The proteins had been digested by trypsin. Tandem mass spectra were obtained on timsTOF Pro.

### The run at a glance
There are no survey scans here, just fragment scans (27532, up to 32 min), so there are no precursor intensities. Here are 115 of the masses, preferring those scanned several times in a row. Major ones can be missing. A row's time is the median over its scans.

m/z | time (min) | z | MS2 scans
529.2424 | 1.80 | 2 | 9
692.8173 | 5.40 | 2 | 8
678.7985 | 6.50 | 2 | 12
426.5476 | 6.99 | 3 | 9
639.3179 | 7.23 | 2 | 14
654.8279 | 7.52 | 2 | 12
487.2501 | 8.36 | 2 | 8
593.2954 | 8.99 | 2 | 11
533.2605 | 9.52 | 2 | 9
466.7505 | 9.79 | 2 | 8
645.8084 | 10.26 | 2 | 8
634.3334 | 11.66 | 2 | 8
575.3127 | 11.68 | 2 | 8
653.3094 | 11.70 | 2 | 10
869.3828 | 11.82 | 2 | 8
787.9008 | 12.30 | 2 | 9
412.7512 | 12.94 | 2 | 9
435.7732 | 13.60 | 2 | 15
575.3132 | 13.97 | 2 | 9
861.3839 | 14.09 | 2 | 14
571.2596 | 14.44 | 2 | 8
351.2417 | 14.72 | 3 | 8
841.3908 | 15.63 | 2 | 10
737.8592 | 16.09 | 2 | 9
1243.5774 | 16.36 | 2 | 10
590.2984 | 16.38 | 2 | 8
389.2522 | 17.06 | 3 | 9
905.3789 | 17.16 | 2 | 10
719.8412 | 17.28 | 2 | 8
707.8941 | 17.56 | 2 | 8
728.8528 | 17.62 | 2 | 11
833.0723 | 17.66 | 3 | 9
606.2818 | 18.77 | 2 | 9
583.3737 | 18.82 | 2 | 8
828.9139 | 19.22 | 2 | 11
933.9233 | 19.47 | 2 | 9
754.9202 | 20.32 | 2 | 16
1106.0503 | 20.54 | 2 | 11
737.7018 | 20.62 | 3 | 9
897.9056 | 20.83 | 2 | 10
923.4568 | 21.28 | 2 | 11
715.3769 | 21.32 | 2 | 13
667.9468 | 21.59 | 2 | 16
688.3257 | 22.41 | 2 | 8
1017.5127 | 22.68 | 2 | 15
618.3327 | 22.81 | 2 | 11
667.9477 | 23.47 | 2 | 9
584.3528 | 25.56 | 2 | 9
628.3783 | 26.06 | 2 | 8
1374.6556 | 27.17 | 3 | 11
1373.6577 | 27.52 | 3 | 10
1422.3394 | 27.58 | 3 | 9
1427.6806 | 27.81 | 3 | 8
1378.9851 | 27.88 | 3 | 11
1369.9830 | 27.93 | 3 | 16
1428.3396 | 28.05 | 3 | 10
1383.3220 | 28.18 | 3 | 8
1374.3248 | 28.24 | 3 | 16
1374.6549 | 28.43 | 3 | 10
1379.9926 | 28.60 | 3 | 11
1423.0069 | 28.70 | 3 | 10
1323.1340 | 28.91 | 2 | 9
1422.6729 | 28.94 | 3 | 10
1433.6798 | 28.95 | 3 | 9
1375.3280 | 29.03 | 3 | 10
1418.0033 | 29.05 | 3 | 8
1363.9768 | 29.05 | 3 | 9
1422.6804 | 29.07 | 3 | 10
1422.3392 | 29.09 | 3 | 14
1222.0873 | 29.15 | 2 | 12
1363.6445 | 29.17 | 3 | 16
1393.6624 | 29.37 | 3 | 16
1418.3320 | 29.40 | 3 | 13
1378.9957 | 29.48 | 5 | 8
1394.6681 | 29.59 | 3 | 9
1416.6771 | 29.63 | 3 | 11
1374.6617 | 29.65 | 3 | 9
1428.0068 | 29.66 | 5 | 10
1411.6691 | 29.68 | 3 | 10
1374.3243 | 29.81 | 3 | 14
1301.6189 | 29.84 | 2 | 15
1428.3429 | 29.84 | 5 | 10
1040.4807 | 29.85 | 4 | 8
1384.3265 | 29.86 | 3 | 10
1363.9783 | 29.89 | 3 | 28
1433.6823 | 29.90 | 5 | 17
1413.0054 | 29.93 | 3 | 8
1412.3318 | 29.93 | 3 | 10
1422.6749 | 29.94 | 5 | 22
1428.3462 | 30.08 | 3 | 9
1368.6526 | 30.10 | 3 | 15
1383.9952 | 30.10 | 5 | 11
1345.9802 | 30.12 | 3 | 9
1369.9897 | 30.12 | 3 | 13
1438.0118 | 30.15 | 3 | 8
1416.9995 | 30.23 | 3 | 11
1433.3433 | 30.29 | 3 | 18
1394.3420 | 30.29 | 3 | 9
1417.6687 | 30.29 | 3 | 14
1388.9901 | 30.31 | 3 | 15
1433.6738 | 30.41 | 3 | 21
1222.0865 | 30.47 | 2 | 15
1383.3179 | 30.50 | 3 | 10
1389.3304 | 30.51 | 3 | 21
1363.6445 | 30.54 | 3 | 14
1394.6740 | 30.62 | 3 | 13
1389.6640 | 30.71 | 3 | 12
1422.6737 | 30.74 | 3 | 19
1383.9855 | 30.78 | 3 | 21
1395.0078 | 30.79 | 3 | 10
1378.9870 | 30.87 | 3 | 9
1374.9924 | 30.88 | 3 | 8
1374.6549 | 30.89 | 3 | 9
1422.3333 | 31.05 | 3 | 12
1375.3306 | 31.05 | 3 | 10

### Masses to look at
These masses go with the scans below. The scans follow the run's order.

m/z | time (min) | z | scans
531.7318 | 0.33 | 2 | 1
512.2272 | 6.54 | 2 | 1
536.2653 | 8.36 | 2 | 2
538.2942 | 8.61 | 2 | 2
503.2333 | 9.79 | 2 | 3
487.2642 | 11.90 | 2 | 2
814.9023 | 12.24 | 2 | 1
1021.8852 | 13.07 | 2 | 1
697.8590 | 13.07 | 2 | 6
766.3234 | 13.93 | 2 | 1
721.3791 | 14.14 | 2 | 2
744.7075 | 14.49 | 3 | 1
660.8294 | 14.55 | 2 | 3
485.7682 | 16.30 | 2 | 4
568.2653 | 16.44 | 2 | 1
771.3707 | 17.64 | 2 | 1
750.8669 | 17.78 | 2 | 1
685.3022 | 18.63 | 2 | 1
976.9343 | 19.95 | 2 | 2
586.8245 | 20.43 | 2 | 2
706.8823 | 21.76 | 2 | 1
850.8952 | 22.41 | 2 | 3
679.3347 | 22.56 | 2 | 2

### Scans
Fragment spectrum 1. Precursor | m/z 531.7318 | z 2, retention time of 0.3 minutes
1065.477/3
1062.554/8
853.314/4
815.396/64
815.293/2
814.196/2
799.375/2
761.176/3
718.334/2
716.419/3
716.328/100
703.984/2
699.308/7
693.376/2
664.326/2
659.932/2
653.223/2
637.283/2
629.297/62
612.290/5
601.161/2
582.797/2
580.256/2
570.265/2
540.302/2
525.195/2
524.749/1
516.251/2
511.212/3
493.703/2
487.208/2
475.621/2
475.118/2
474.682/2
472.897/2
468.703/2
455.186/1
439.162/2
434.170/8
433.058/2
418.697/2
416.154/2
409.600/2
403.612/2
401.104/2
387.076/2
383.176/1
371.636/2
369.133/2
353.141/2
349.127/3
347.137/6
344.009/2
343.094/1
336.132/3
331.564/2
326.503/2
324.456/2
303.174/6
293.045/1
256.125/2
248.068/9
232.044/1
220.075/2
Leading candidate: SC(+57.02)VSPNDQR - 0.95
Peak assignments: 716.328 y6, 815.396 y7, 629.297 y5, 248.068 b2, 434.170 b4, 699.308 y6-NH3, 303.174 y2, 347.137 b3, 416.154 b4-H2O, 220.075 a2, 455.186 internal PNDQ

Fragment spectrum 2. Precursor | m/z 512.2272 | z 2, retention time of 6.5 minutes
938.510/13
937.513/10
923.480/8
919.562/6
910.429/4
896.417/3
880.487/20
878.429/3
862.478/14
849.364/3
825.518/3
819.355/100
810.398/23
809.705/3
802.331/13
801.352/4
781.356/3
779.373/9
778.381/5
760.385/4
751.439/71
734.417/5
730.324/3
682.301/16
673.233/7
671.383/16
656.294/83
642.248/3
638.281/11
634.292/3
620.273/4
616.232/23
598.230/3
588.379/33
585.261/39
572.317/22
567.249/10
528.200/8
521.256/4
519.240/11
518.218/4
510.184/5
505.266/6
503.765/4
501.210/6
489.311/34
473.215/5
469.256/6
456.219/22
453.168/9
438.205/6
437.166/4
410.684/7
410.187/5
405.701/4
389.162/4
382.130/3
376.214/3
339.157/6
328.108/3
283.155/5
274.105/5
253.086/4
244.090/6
Leading candidate: GFYAEHDGK - 0.99
Peak assignments: 819.355 y7, 656.294 y6, 585.261 y5, 456.219 y4, 802.331 b7-H2O, 638.281 y6-H2O, 567.249 y5-H2O, 453.168 internal AEHD, 501.210 internal YAEH, 438.205 y4-H2O, 410.187 y7++, 801.352 y7-H2O

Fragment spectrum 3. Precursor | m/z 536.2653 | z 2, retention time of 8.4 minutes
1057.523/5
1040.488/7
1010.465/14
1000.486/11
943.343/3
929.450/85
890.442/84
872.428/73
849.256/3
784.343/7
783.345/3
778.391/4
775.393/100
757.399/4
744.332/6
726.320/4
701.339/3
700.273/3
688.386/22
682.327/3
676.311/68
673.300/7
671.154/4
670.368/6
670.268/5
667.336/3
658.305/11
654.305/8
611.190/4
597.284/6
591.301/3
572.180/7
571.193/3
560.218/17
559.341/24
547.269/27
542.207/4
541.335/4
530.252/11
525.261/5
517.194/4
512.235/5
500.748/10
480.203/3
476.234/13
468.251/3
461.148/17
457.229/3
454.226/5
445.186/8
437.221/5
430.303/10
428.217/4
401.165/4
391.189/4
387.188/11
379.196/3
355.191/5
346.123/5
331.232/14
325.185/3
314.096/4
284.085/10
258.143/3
Leading candidate: AAGPVEAAEEK - 0.99
Peak assignments: 929.450 y9, 872.428 y8, 676.311 y6, 547.269 y5, 476.234 y4, 658.305 y6-H2O, 387.188 y3-H2O, 1000.486 y10, 500.748 y10++, 597.284 internal PVEAAE, 525.261 b6, 401.165 internal EAAE, 667.336 b8, 325.185 internal AGPV, 258.143 y2-H2O

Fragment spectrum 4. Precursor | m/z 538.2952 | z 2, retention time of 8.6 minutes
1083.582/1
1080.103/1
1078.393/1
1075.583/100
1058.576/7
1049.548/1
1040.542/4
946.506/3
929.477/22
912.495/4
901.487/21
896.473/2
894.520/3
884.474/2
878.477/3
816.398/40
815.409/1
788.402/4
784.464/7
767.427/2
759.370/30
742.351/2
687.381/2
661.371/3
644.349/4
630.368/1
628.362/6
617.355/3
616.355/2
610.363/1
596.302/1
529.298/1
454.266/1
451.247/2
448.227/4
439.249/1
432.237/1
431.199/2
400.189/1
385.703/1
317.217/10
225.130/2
Leading candidate: YQRPVDGLK - 0.99
Peak assignments: 1075.583 prec, 816.398 b7, 759.370 b6, 929.477 b8, 901.487 a8, 317.217 y3, 784.464 y7, 628.362 y6, 448.227 b3, 788.402 a7, 644.349 b5, 894.520 y8-H2O, 431.199 b3-NH3, 767.427 y7-NH3, 742.351 b6-NH3, 616.355 a5, 432.237 y4, 610.363 y6-H2O, 529.298 prec-H2O++, 400.189 b7-NH3++

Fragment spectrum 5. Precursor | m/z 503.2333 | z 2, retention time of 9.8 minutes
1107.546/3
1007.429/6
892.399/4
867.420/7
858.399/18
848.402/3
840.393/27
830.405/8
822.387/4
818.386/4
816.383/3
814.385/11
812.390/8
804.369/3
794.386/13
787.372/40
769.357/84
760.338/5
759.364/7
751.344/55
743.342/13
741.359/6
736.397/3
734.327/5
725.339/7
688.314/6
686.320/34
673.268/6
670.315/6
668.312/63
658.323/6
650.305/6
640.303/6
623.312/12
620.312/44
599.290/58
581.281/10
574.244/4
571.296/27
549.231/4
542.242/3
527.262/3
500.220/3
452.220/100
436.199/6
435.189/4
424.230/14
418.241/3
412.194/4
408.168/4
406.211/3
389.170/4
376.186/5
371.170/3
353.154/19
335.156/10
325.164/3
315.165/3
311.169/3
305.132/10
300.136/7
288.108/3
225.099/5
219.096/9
Leading candidate: HSQVFSTAE - 0.99
Peak assignments: 452.220 b4, 769.357 b7-H2O, 668.312 b6-H2O, 599.290 b5, 787.372 b7, 686.320 b6, 571.296 a5, 840.393 b8-H2O, 353.154 b3, 858.399 b8, 424.230 a4, 335.156 b6-NH3++, 581.281 b5-H2O, 219.096 y2, 830.405 a8, 658.323 a6, 225.099 b2, 389.170 y4-H2O, 435.189 b4-NH3, 325.164 a3, 315.165 internal SQV

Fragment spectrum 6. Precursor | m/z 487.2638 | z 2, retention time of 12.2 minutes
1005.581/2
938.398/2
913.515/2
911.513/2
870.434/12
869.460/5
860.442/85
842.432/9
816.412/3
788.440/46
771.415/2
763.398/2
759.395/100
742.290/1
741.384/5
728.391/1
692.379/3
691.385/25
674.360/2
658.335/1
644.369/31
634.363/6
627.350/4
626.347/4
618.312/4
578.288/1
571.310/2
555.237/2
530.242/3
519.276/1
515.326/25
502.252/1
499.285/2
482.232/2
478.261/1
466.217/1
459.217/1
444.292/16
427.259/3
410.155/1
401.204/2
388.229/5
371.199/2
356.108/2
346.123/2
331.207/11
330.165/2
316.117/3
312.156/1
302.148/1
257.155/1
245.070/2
Leading candidate: LTDEAIGVR - 0.99
Peak assignments: 759.395 y7, 860.442 y8, 644.369 y6, 515.326 y5, 444.292 y4, 331.207 y3, 842.432 y8-H2O, 741.384 y7-H2O, 530.242 b5, 330.165 b3, 371.199 y7-H2O++, 346.123 internal TDE, 478.261 prec-H2O++, 312.156 b3-H2O

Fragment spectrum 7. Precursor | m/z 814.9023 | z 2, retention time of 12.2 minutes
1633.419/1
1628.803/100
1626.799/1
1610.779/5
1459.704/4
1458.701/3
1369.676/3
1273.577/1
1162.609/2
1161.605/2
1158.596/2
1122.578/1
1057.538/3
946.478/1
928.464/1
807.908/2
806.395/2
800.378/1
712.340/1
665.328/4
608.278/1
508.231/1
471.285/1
Leading candidate: AVENGTLDKDDNPLK - 0.90
Peak assignments: 1628.803 prec, 1459.704 y13 M+1, 665.328 y12++, 1458.701 y13, 1057.538 y9, 1158.596 y10, 806.395 prec-NH3++, 800.378 b8, 471.285 y4, 928.464 b9

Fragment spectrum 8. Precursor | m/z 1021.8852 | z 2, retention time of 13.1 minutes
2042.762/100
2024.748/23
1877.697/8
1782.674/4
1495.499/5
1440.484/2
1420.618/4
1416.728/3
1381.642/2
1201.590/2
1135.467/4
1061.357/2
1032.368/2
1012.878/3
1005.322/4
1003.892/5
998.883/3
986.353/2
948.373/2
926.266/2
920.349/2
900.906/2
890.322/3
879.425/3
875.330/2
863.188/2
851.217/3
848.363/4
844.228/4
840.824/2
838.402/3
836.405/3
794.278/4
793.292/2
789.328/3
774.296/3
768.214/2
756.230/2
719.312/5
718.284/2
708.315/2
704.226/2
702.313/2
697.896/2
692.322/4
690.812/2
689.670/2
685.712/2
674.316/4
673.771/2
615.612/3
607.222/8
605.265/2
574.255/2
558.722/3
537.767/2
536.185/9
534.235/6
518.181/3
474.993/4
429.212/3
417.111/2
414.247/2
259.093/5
Leading candidate: RDDFANETADDADAGDSEE - 0.98
Peak assignments: 2042.762 prec, 536.185 y5, 607.222 y6, 1877.697 b18-H2O, 534.235 b4, 719.312 b6, 259.093 y2-H2O, 848.363 b7, 1005.322 y10-H2O, 1135.467 b10, 518.181 y5-H2O, 774.296 b15-NH3++, 1012.878 prec-H2O++, 875.330 b17-NH3++, 948.373 b18++, 605.265 b5, 704.226 y7-H2O, 793.292 y8

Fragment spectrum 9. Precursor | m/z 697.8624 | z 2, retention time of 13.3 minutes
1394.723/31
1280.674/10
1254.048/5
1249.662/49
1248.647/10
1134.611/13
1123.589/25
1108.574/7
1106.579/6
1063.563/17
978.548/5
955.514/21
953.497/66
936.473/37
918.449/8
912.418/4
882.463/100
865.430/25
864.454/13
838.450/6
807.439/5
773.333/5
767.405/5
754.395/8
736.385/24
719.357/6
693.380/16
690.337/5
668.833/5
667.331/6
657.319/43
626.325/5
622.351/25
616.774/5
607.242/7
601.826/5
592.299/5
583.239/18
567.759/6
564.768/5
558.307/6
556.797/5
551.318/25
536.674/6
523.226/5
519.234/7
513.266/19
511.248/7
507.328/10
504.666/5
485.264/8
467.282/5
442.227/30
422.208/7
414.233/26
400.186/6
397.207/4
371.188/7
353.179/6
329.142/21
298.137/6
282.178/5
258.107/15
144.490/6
Leading candidate: AAEGIAPKPLDANQ - 0.99
Peak assignments: 882.463 y8, 953.497 y9, 657.319 y6, 936.473 y9-NH3, 1394.723 prec, 442.227 b5, 414.233 a5, 551.318 internal PKPLD, 622.351 internal PKPLDA, 1123.589 y11, 865.430 y8-NH3, 329.142 b4, 513.266 b6, 1063.563 b11, 258.107 internal AEG, 1134.611 b12, 864.454 y8-H2O, 1248.647 b13, 511.248 internal PLDAN, 371.188 internal AEGI, 1106.579 y11-NH3, 282.178 internal IAP, 592.299 b7-H2O, 767.405 y7-H2O, 397.207 internal PLDA

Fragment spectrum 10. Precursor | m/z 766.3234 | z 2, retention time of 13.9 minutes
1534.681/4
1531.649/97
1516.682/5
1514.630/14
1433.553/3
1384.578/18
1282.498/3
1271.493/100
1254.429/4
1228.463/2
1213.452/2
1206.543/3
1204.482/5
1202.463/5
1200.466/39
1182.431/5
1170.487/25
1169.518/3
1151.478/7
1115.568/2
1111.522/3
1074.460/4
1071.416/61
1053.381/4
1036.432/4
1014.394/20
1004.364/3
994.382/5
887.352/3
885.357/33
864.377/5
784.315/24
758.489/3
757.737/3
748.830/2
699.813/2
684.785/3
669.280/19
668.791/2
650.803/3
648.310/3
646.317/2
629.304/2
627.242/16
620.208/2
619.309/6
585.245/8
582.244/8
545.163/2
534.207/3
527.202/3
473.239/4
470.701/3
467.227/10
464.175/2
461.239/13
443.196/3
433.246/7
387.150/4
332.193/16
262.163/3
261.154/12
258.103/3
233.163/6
Leading candidate: FLAEGETDSDEYR - 0.99
Peak assignments: 1271.493 y11, 1531.649 prec, 1071.416 y9, 1200.466 y10, 885.357 y7, 784.315 y6, 1014.394 y8, 669.280 y5, 1384.578 y12, 627.242 y11-H2O++, 332.193 b3, 461.239 b4, 261.154 b2, 467.227 y3, 582.244 y4, 233.163 a2, 1182.431 y10-H2O, 387.150 internal AEGE, 527.202 y9-H2O++, 629.304 b6-H2O

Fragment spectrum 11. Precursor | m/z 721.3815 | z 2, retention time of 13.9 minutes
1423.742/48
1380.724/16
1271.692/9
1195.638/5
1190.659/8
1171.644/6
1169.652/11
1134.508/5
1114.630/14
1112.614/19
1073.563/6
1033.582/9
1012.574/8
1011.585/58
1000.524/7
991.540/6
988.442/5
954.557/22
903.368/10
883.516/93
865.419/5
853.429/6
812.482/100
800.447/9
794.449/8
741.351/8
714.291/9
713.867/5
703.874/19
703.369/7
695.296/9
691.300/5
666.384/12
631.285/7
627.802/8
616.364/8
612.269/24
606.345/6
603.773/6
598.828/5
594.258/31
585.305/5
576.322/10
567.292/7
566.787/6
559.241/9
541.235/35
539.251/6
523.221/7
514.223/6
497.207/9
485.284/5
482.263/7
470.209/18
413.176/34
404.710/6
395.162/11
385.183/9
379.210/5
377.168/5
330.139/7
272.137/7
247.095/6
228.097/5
Leading candidate: GGGTGTGAAPVVAEVAK - 0.90
Peak assignments: 812.482 y8, 883.516 y9, 1011.585 y11, 541.235 b8-H2O, 413.176 b6-H2O, 612.269 b9-H2O, 954.557 y10, 1112.614 y12, 1169.652 y13, 576.322 y13-H2O++, 559.241 b8, 616.364 y6, 330.139 b5

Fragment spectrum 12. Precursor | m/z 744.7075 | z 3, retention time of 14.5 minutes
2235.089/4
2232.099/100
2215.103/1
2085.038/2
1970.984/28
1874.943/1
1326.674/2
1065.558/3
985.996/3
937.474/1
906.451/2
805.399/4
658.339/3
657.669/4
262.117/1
Leading candidate: FNPPKVEGKDDVTGEELTTR - 0.90
Peak assignments: 2232.099 prec, 1970.984 y18, 805.399 y7, 657.669 y18+++, 985.996 y18++, 906.451 y8, 1326.674 b12, 2085.038 y19, 937.474 y17++, 262.117 b2

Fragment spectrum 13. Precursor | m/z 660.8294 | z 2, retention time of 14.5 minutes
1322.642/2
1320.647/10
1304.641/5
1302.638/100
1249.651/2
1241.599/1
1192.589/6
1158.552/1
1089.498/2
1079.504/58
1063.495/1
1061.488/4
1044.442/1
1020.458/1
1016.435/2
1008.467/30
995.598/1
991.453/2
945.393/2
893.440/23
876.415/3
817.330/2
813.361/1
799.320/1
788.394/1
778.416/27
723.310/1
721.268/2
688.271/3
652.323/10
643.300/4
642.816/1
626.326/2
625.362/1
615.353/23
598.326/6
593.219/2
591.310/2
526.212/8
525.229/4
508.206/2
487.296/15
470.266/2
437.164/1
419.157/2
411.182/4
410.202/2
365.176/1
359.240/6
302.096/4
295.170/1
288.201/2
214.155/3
Leading candidate: QIADDYQQALR - 0.99
Peak assignments: 1079.504 y9, 1008.467 y8, 778.416 y6, 615.353 y5, 893.440 y7, 487.296 y4, 1320.647 prec, 526.212 b5-NH3, 598.326 y5-NH3, 359.240 y3, 1192.589 y10, 1061.488 y9-H2O, 525.229 b5-H2O, 411.182 b4-NH3, 302.096 internal ADD, 214.155 a2, 876.415 y7-NH3, 410.202 b4-H2O, 945.393 b8-NH3, 288.201 y2, 470.266 y4-NH3, 817.330 b7-NH3

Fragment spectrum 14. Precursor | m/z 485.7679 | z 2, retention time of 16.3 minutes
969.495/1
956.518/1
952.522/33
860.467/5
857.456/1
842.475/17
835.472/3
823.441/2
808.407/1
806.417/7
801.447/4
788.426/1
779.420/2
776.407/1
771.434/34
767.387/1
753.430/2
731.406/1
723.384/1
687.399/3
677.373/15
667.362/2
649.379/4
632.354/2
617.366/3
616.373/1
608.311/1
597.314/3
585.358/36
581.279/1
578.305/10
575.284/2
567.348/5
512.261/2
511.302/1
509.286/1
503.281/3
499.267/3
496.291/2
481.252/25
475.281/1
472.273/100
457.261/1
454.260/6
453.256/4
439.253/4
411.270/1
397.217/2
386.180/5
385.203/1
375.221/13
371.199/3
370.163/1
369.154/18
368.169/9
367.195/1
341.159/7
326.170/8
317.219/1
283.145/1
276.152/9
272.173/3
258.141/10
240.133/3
Leading candidate: QAWLPVEK - 0.99
Peak assignments: 472.273 y4, 585.358 y5, 771.434 y6, 481.252 b4-H2O, 369.154 b3-NH3, 842.475 y7, 677.373 b6-H2O, 375.221 y3, 578.305 b5-H2O, 258.141 y2-H2O, 368.169 b3-H2O, 276.152 y2, 326.170 internal PVE, 806.417 b7-H2O, 454.260 y4-H2O, 386.180 b3, 567.348 y5-H2O, 439.253 internal LPVE, 499.267 b4, 753.430 y6-H2O, 496.291 internal WLPV

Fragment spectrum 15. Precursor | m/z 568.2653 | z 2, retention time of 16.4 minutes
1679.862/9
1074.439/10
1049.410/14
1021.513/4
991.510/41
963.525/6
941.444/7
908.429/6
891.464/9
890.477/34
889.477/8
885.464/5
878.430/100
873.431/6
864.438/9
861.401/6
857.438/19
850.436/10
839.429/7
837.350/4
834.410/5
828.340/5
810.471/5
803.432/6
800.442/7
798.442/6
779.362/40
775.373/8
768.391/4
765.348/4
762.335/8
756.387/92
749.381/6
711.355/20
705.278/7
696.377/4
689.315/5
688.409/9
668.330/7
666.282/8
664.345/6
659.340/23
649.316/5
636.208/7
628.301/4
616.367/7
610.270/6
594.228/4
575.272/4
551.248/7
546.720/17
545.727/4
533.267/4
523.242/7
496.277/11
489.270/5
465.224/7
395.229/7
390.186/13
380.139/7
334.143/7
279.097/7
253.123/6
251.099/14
Leading candidate: DYTPYTFTK - 0.99
Peak assignments: 756.387 y6, 659.340 y5, 857.438 y7, 251.099 a2, 496.277 y4, 839.429 y7-H2O, 380.139 b3, 395.229 y3, 279.097 b2

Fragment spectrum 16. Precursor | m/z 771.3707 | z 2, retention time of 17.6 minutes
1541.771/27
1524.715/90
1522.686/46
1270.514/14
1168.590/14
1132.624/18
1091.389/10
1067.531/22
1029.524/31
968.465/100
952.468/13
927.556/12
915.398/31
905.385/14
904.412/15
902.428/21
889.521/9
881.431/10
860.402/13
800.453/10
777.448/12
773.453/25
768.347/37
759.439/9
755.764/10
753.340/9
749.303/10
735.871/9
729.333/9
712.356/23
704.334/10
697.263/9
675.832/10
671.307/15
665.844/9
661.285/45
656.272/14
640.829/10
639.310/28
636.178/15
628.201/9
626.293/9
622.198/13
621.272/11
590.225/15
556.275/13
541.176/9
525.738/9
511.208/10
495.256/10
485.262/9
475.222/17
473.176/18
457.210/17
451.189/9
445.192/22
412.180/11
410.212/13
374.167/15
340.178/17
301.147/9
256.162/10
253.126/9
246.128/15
Leading candidate: SSAQTVSLEDYVSR - 0.90
Peak assignments: 968.465 y8, 768.347 y6, 639.310 y5, 445.192 internal SLED, 1067.531 y9, 475.222 b5, 457.210 b5-H2O, 374.167 b4, 1168.590 y10, 556.275 b6-H2O, 881.431 y7, 675.832 y12-NH3++

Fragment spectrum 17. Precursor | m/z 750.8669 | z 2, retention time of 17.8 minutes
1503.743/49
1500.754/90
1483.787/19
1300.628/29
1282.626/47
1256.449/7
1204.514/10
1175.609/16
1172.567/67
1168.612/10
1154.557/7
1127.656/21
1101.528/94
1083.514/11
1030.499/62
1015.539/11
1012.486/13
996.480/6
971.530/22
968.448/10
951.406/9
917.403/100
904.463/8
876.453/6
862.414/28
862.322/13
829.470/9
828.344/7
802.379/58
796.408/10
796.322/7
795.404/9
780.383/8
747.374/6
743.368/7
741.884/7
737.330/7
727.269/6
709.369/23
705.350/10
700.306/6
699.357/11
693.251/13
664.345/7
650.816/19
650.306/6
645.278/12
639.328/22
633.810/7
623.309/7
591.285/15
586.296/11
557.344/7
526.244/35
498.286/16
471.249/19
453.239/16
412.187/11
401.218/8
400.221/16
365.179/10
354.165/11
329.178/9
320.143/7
Leading candidate: TVQAAIDYINGHQA - 0.99
Peak assignments: 917.403 y8, 1101.528 y10, 1172.567 y11, 1030.499 y9, 802.379 y7, 1282.626 y12-H2O, 526.244 y5, 1300.628 y12, 862.414 b8, 639.328 y6, 650.816 y12++, 471.249 b5, 453.239 b5-H2O, 400.221 b4, 1012.486 y9-H2O, 1083.514 y10-H2O, 412.187 y4, 699.357 b7, 329.178 b3, 741.884 prec-H2O++, 633.810 b12-NH3++, 1154.557 y11-H2O

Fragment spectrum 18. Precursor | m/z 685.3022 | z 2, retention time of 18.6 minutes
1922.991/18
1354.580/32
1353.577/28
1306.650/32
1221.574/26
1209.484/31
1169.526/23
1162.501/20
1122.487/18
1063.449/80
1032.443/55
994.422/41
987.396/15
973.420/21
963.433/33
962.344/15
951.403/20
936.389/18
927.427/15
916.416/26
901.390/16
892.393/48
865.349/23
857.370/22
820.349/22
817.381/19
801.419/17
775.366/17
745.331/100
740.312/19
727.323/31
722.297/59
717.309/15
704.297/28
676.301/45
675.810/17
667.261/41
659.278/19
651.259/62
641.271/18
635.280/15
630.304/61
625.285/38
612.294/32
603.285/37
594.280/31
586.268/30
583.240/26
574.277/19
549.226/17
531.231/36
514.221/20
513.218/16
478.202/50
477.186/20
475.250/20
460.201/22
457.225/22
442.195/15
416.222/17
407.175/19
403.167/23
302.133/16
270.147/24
Leading candidate: STVQDVDFASETA - 0.99
Peak assignments: 745.331 b7, 630.304 b6, 722.297 y7-H2O, 1032.443 b10-H2O, 478.202 y5, 892.393 b8, 676.301 prec-H2O++, 625.285 y6, 531.231 b5, 963.433 b9, 612.294 b6-H2O, 727.323 b7-H2O, 270.147 b3-H2O, 460.201 y5-H2O, 1162.501 b11-NH3, 514.221 b5-NH3, 740.312 y7, 407.175 y4, 936.389 y9-H2O, 416.222 b4, 513.218 b5-H2O, 302.133 y3-H2O

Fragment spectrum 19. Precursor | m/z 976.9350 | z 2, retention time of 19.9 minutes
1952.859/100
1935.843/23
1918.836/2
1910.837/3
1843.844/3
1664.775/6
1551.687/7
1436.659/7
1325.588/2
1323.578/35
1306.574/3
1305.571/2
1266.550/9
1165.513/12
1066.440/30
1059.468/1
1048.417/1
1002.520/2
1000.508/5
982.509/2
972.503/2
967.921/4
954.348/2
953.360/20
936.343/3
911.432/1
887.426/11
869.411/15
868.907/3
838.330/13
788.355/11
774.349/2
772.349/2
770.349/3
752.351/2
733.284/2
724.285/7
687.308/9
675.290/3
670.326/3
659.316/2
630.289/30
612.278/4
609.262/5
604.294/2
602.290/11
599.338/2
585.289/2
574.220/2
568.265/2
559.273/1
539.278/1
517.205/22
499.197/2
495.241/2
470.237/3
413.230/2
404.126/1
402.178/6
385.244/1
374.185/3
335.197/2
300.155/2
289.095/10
Leading candidate: GC(+57.02)AIDIGTVIDNDNC(+57.02)TSK - 0.99
Peak assignments: 1952.859 prec, 1323.578 y12, 1066.440 y9, 630.289 b6, 517.205 b5, 953.360 y8, 869.411 b9-H2O, 838.330 y7, 1165.513 y10, 788.355 b8, 602.290 a6, 887.426 b9, 289.095 b3, 687.308 b7, 1266.550 y11, 1436.659 y13, 724.285 y6, 1551.687 y14, 402.178 b4, 1664.775 y15, 609.262 y5, 1000.508 b10, 967.921 prec-H2O++, 612.278 b6-H2O, 770.349 b8-H2O, 374.185 a4, 1306.574 y12-H2O M+1, 499.197 b5-H2O, 1305.571 y12-H2O, 300.155 internal AID, 659.316 a7

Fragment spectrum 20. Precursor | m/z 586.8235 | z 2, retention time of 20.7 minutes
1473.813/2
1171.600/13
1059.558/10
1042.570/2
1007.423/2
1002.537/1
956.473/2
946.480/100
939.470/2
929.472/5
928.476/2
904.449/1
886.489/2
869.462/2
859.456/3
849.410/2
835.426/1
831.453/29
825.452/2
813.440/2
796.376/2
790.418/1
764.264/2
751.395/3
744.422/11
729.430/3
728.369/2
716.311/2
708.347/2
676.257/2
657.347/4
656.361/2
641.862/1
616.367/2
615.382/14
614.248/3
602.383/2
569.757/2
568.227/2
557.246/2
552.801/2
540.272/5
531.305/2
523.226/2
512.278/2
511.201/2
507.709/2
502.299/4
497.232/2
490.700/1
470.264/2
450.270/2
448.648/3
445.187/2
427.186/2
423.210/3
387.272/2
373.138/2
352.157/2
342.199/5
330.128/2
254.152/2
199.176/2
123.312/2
Leading candidate: LIDSEIDVLR - 0.99
Peak assignments: 946.480 y8, 831.453 y7, 615.382 y5, 744.422 y6, 1059.558 y9, 540.272 b5-H2O, 342.199 b3, 929.472 y8-NH3, 502.299 y4, 387.272 y3, 928.476 y8-H2O, 813.440 y7-H2O

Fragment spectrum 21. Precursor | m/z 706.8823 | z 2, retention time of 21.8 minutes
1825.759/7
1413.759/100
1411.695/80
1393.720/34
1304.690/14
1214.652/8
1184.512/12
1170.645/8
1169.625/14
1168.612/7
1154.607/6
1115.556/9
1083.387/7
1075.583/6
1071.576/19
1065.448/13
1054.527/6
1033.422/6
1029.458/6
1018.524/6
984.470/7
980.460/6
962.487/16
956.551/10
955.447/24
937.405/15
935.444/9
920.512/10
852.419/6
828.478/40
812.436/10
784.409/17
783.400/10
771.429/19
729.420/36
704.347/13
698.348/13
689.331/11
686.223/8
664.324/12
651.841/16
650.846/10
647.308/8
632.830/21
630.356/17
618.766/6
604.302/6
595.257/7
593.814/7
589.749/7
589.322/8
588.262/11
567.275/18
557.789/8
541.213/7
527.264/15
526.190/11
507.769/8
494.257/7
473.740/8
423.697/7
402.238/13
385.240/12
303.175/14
Leading candidate: ELVDQVVEVVQR - 0.99
Peak assignments: 828.478 y7, 729.420 y6, 1071.576 y9, 567.275 b5-H2O, 630.356 y5, 303.175 y2, 402.238 y3, 956.551 y8, 1170.645 y10, 1054.527 y9-NH3

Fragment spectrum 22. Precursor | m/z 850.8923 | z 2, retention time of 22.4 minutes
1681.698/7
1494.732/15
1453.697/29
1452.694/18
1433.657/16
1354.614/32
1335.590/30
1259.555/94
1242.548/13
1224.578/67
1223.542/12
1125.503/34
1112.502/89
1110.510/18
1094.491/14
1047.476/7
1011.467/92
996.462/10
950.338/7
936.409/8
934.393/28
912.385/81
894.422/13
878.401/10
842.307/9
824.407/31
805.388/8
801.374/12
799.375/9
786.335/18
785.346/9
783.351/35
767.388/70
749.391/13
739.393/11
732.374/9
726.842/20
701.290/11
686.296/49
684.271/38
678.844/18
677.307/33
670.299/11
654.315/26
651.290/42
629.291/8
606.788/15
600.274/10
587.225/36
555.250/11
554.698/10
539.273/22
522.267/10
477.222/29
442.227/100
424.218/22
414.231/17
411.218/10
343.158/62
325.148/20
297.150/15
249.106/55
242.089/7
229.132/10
Leading candidate: EVNVPDIGGDEVEVTE - 0.99
Peak assignments: 442.227 b4, 1259.555 y12, 767.388 b7, 1224.578 b12, 343.158 b3, 249.106 y2, 1125.503 b11, 824.407 b8, 1335.590 b13-H2O, 1453.697 b14 M+1, 477.222 y4, 934.393 y9, 654.315 b6, 539.273 b5, 424.218 b4-H2O, 325.148 b3-H2O, 1452.694 b14, 414.231 a4, 749.391 b7-H2O, 739.393 a7, 996.462 b10, 1047.476 y10

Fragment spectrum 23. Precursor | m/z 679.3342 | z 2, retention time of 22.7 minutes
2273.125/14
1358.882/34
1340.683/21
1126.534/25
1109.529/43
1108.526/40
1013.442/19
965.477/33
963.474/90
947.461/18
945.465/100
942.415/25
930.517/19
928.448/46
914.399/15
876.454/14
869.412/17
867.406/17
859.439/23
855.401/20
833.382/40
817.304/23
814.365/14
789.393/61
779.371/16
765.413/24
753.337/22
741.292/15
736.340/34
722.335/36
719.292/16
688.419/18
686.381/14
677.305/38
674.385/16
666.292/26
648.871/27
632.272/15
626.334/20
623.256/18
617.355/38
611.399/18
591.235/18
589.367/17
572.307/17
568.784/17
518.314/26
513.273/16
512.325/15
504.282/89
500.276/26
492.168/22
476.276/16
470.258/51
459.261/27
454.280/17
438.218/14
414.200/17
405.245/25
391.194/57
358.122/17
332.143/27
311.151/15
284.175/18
Leading candidate: YGVIALGDSSYVN - 0.98
Peak assignments: 945.465 b10-H2O, 963.474 b10, 504.282 b5, 1109.529 b11-H2O M+1, 1108.526 b11-H2O, 617.355 b6, 1126.534 b11, 589.367 a6, 674.385 b7, 741.292 y7, 876.454 b9

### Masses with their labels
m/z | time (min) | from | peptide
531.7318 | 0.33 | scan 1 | SC(+57.02)VSPNDQR
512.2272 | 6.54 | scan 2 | GFYAEHDGK
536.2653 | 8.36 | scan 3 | AAGPVEAAEEK
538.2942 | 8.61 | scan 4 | YQRPVDGLK
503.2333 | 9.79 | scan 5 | HSQVFSTAE
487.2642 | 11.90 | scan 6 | LTDEAIGVR
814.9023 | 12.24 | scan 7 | AVENGTLDKDDNPLK
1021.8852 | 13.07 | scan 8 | RDDFANETADDADAGDSEE
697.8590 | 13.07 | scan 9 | AAEGIAPKPLDANQ
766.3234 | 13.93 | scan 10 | FLAEGETDSDEYR
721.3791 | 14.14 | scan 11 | GGGTGTGAAPVVAEVAK
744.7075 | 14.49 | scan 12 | FNPPKVEGKDDVTGEELTTR
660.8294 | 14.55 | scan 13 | QIADDYQQALR
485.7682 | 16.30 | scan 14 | QAWLPVEK
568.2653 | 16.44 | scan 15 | DYTPYTFTK
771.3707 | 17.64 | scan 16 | SSAQTVSLEDYVSR
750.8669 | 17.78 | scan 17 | TVQAAIDYINGHQA
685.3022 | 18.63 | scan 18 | STVQDVDFASETA
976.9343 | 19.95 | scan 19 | GC(+57.02)AIDIGTVIDNDNC(+57.02)TSK
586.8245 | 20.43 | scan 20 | LIDSEIDVLR
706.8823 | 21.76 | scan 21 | ELVDQVVEVVQR
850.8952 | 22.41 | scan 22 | EVNVPDIGGDEVEVTE
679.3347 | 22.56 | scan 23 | YGVIALGDSSYVN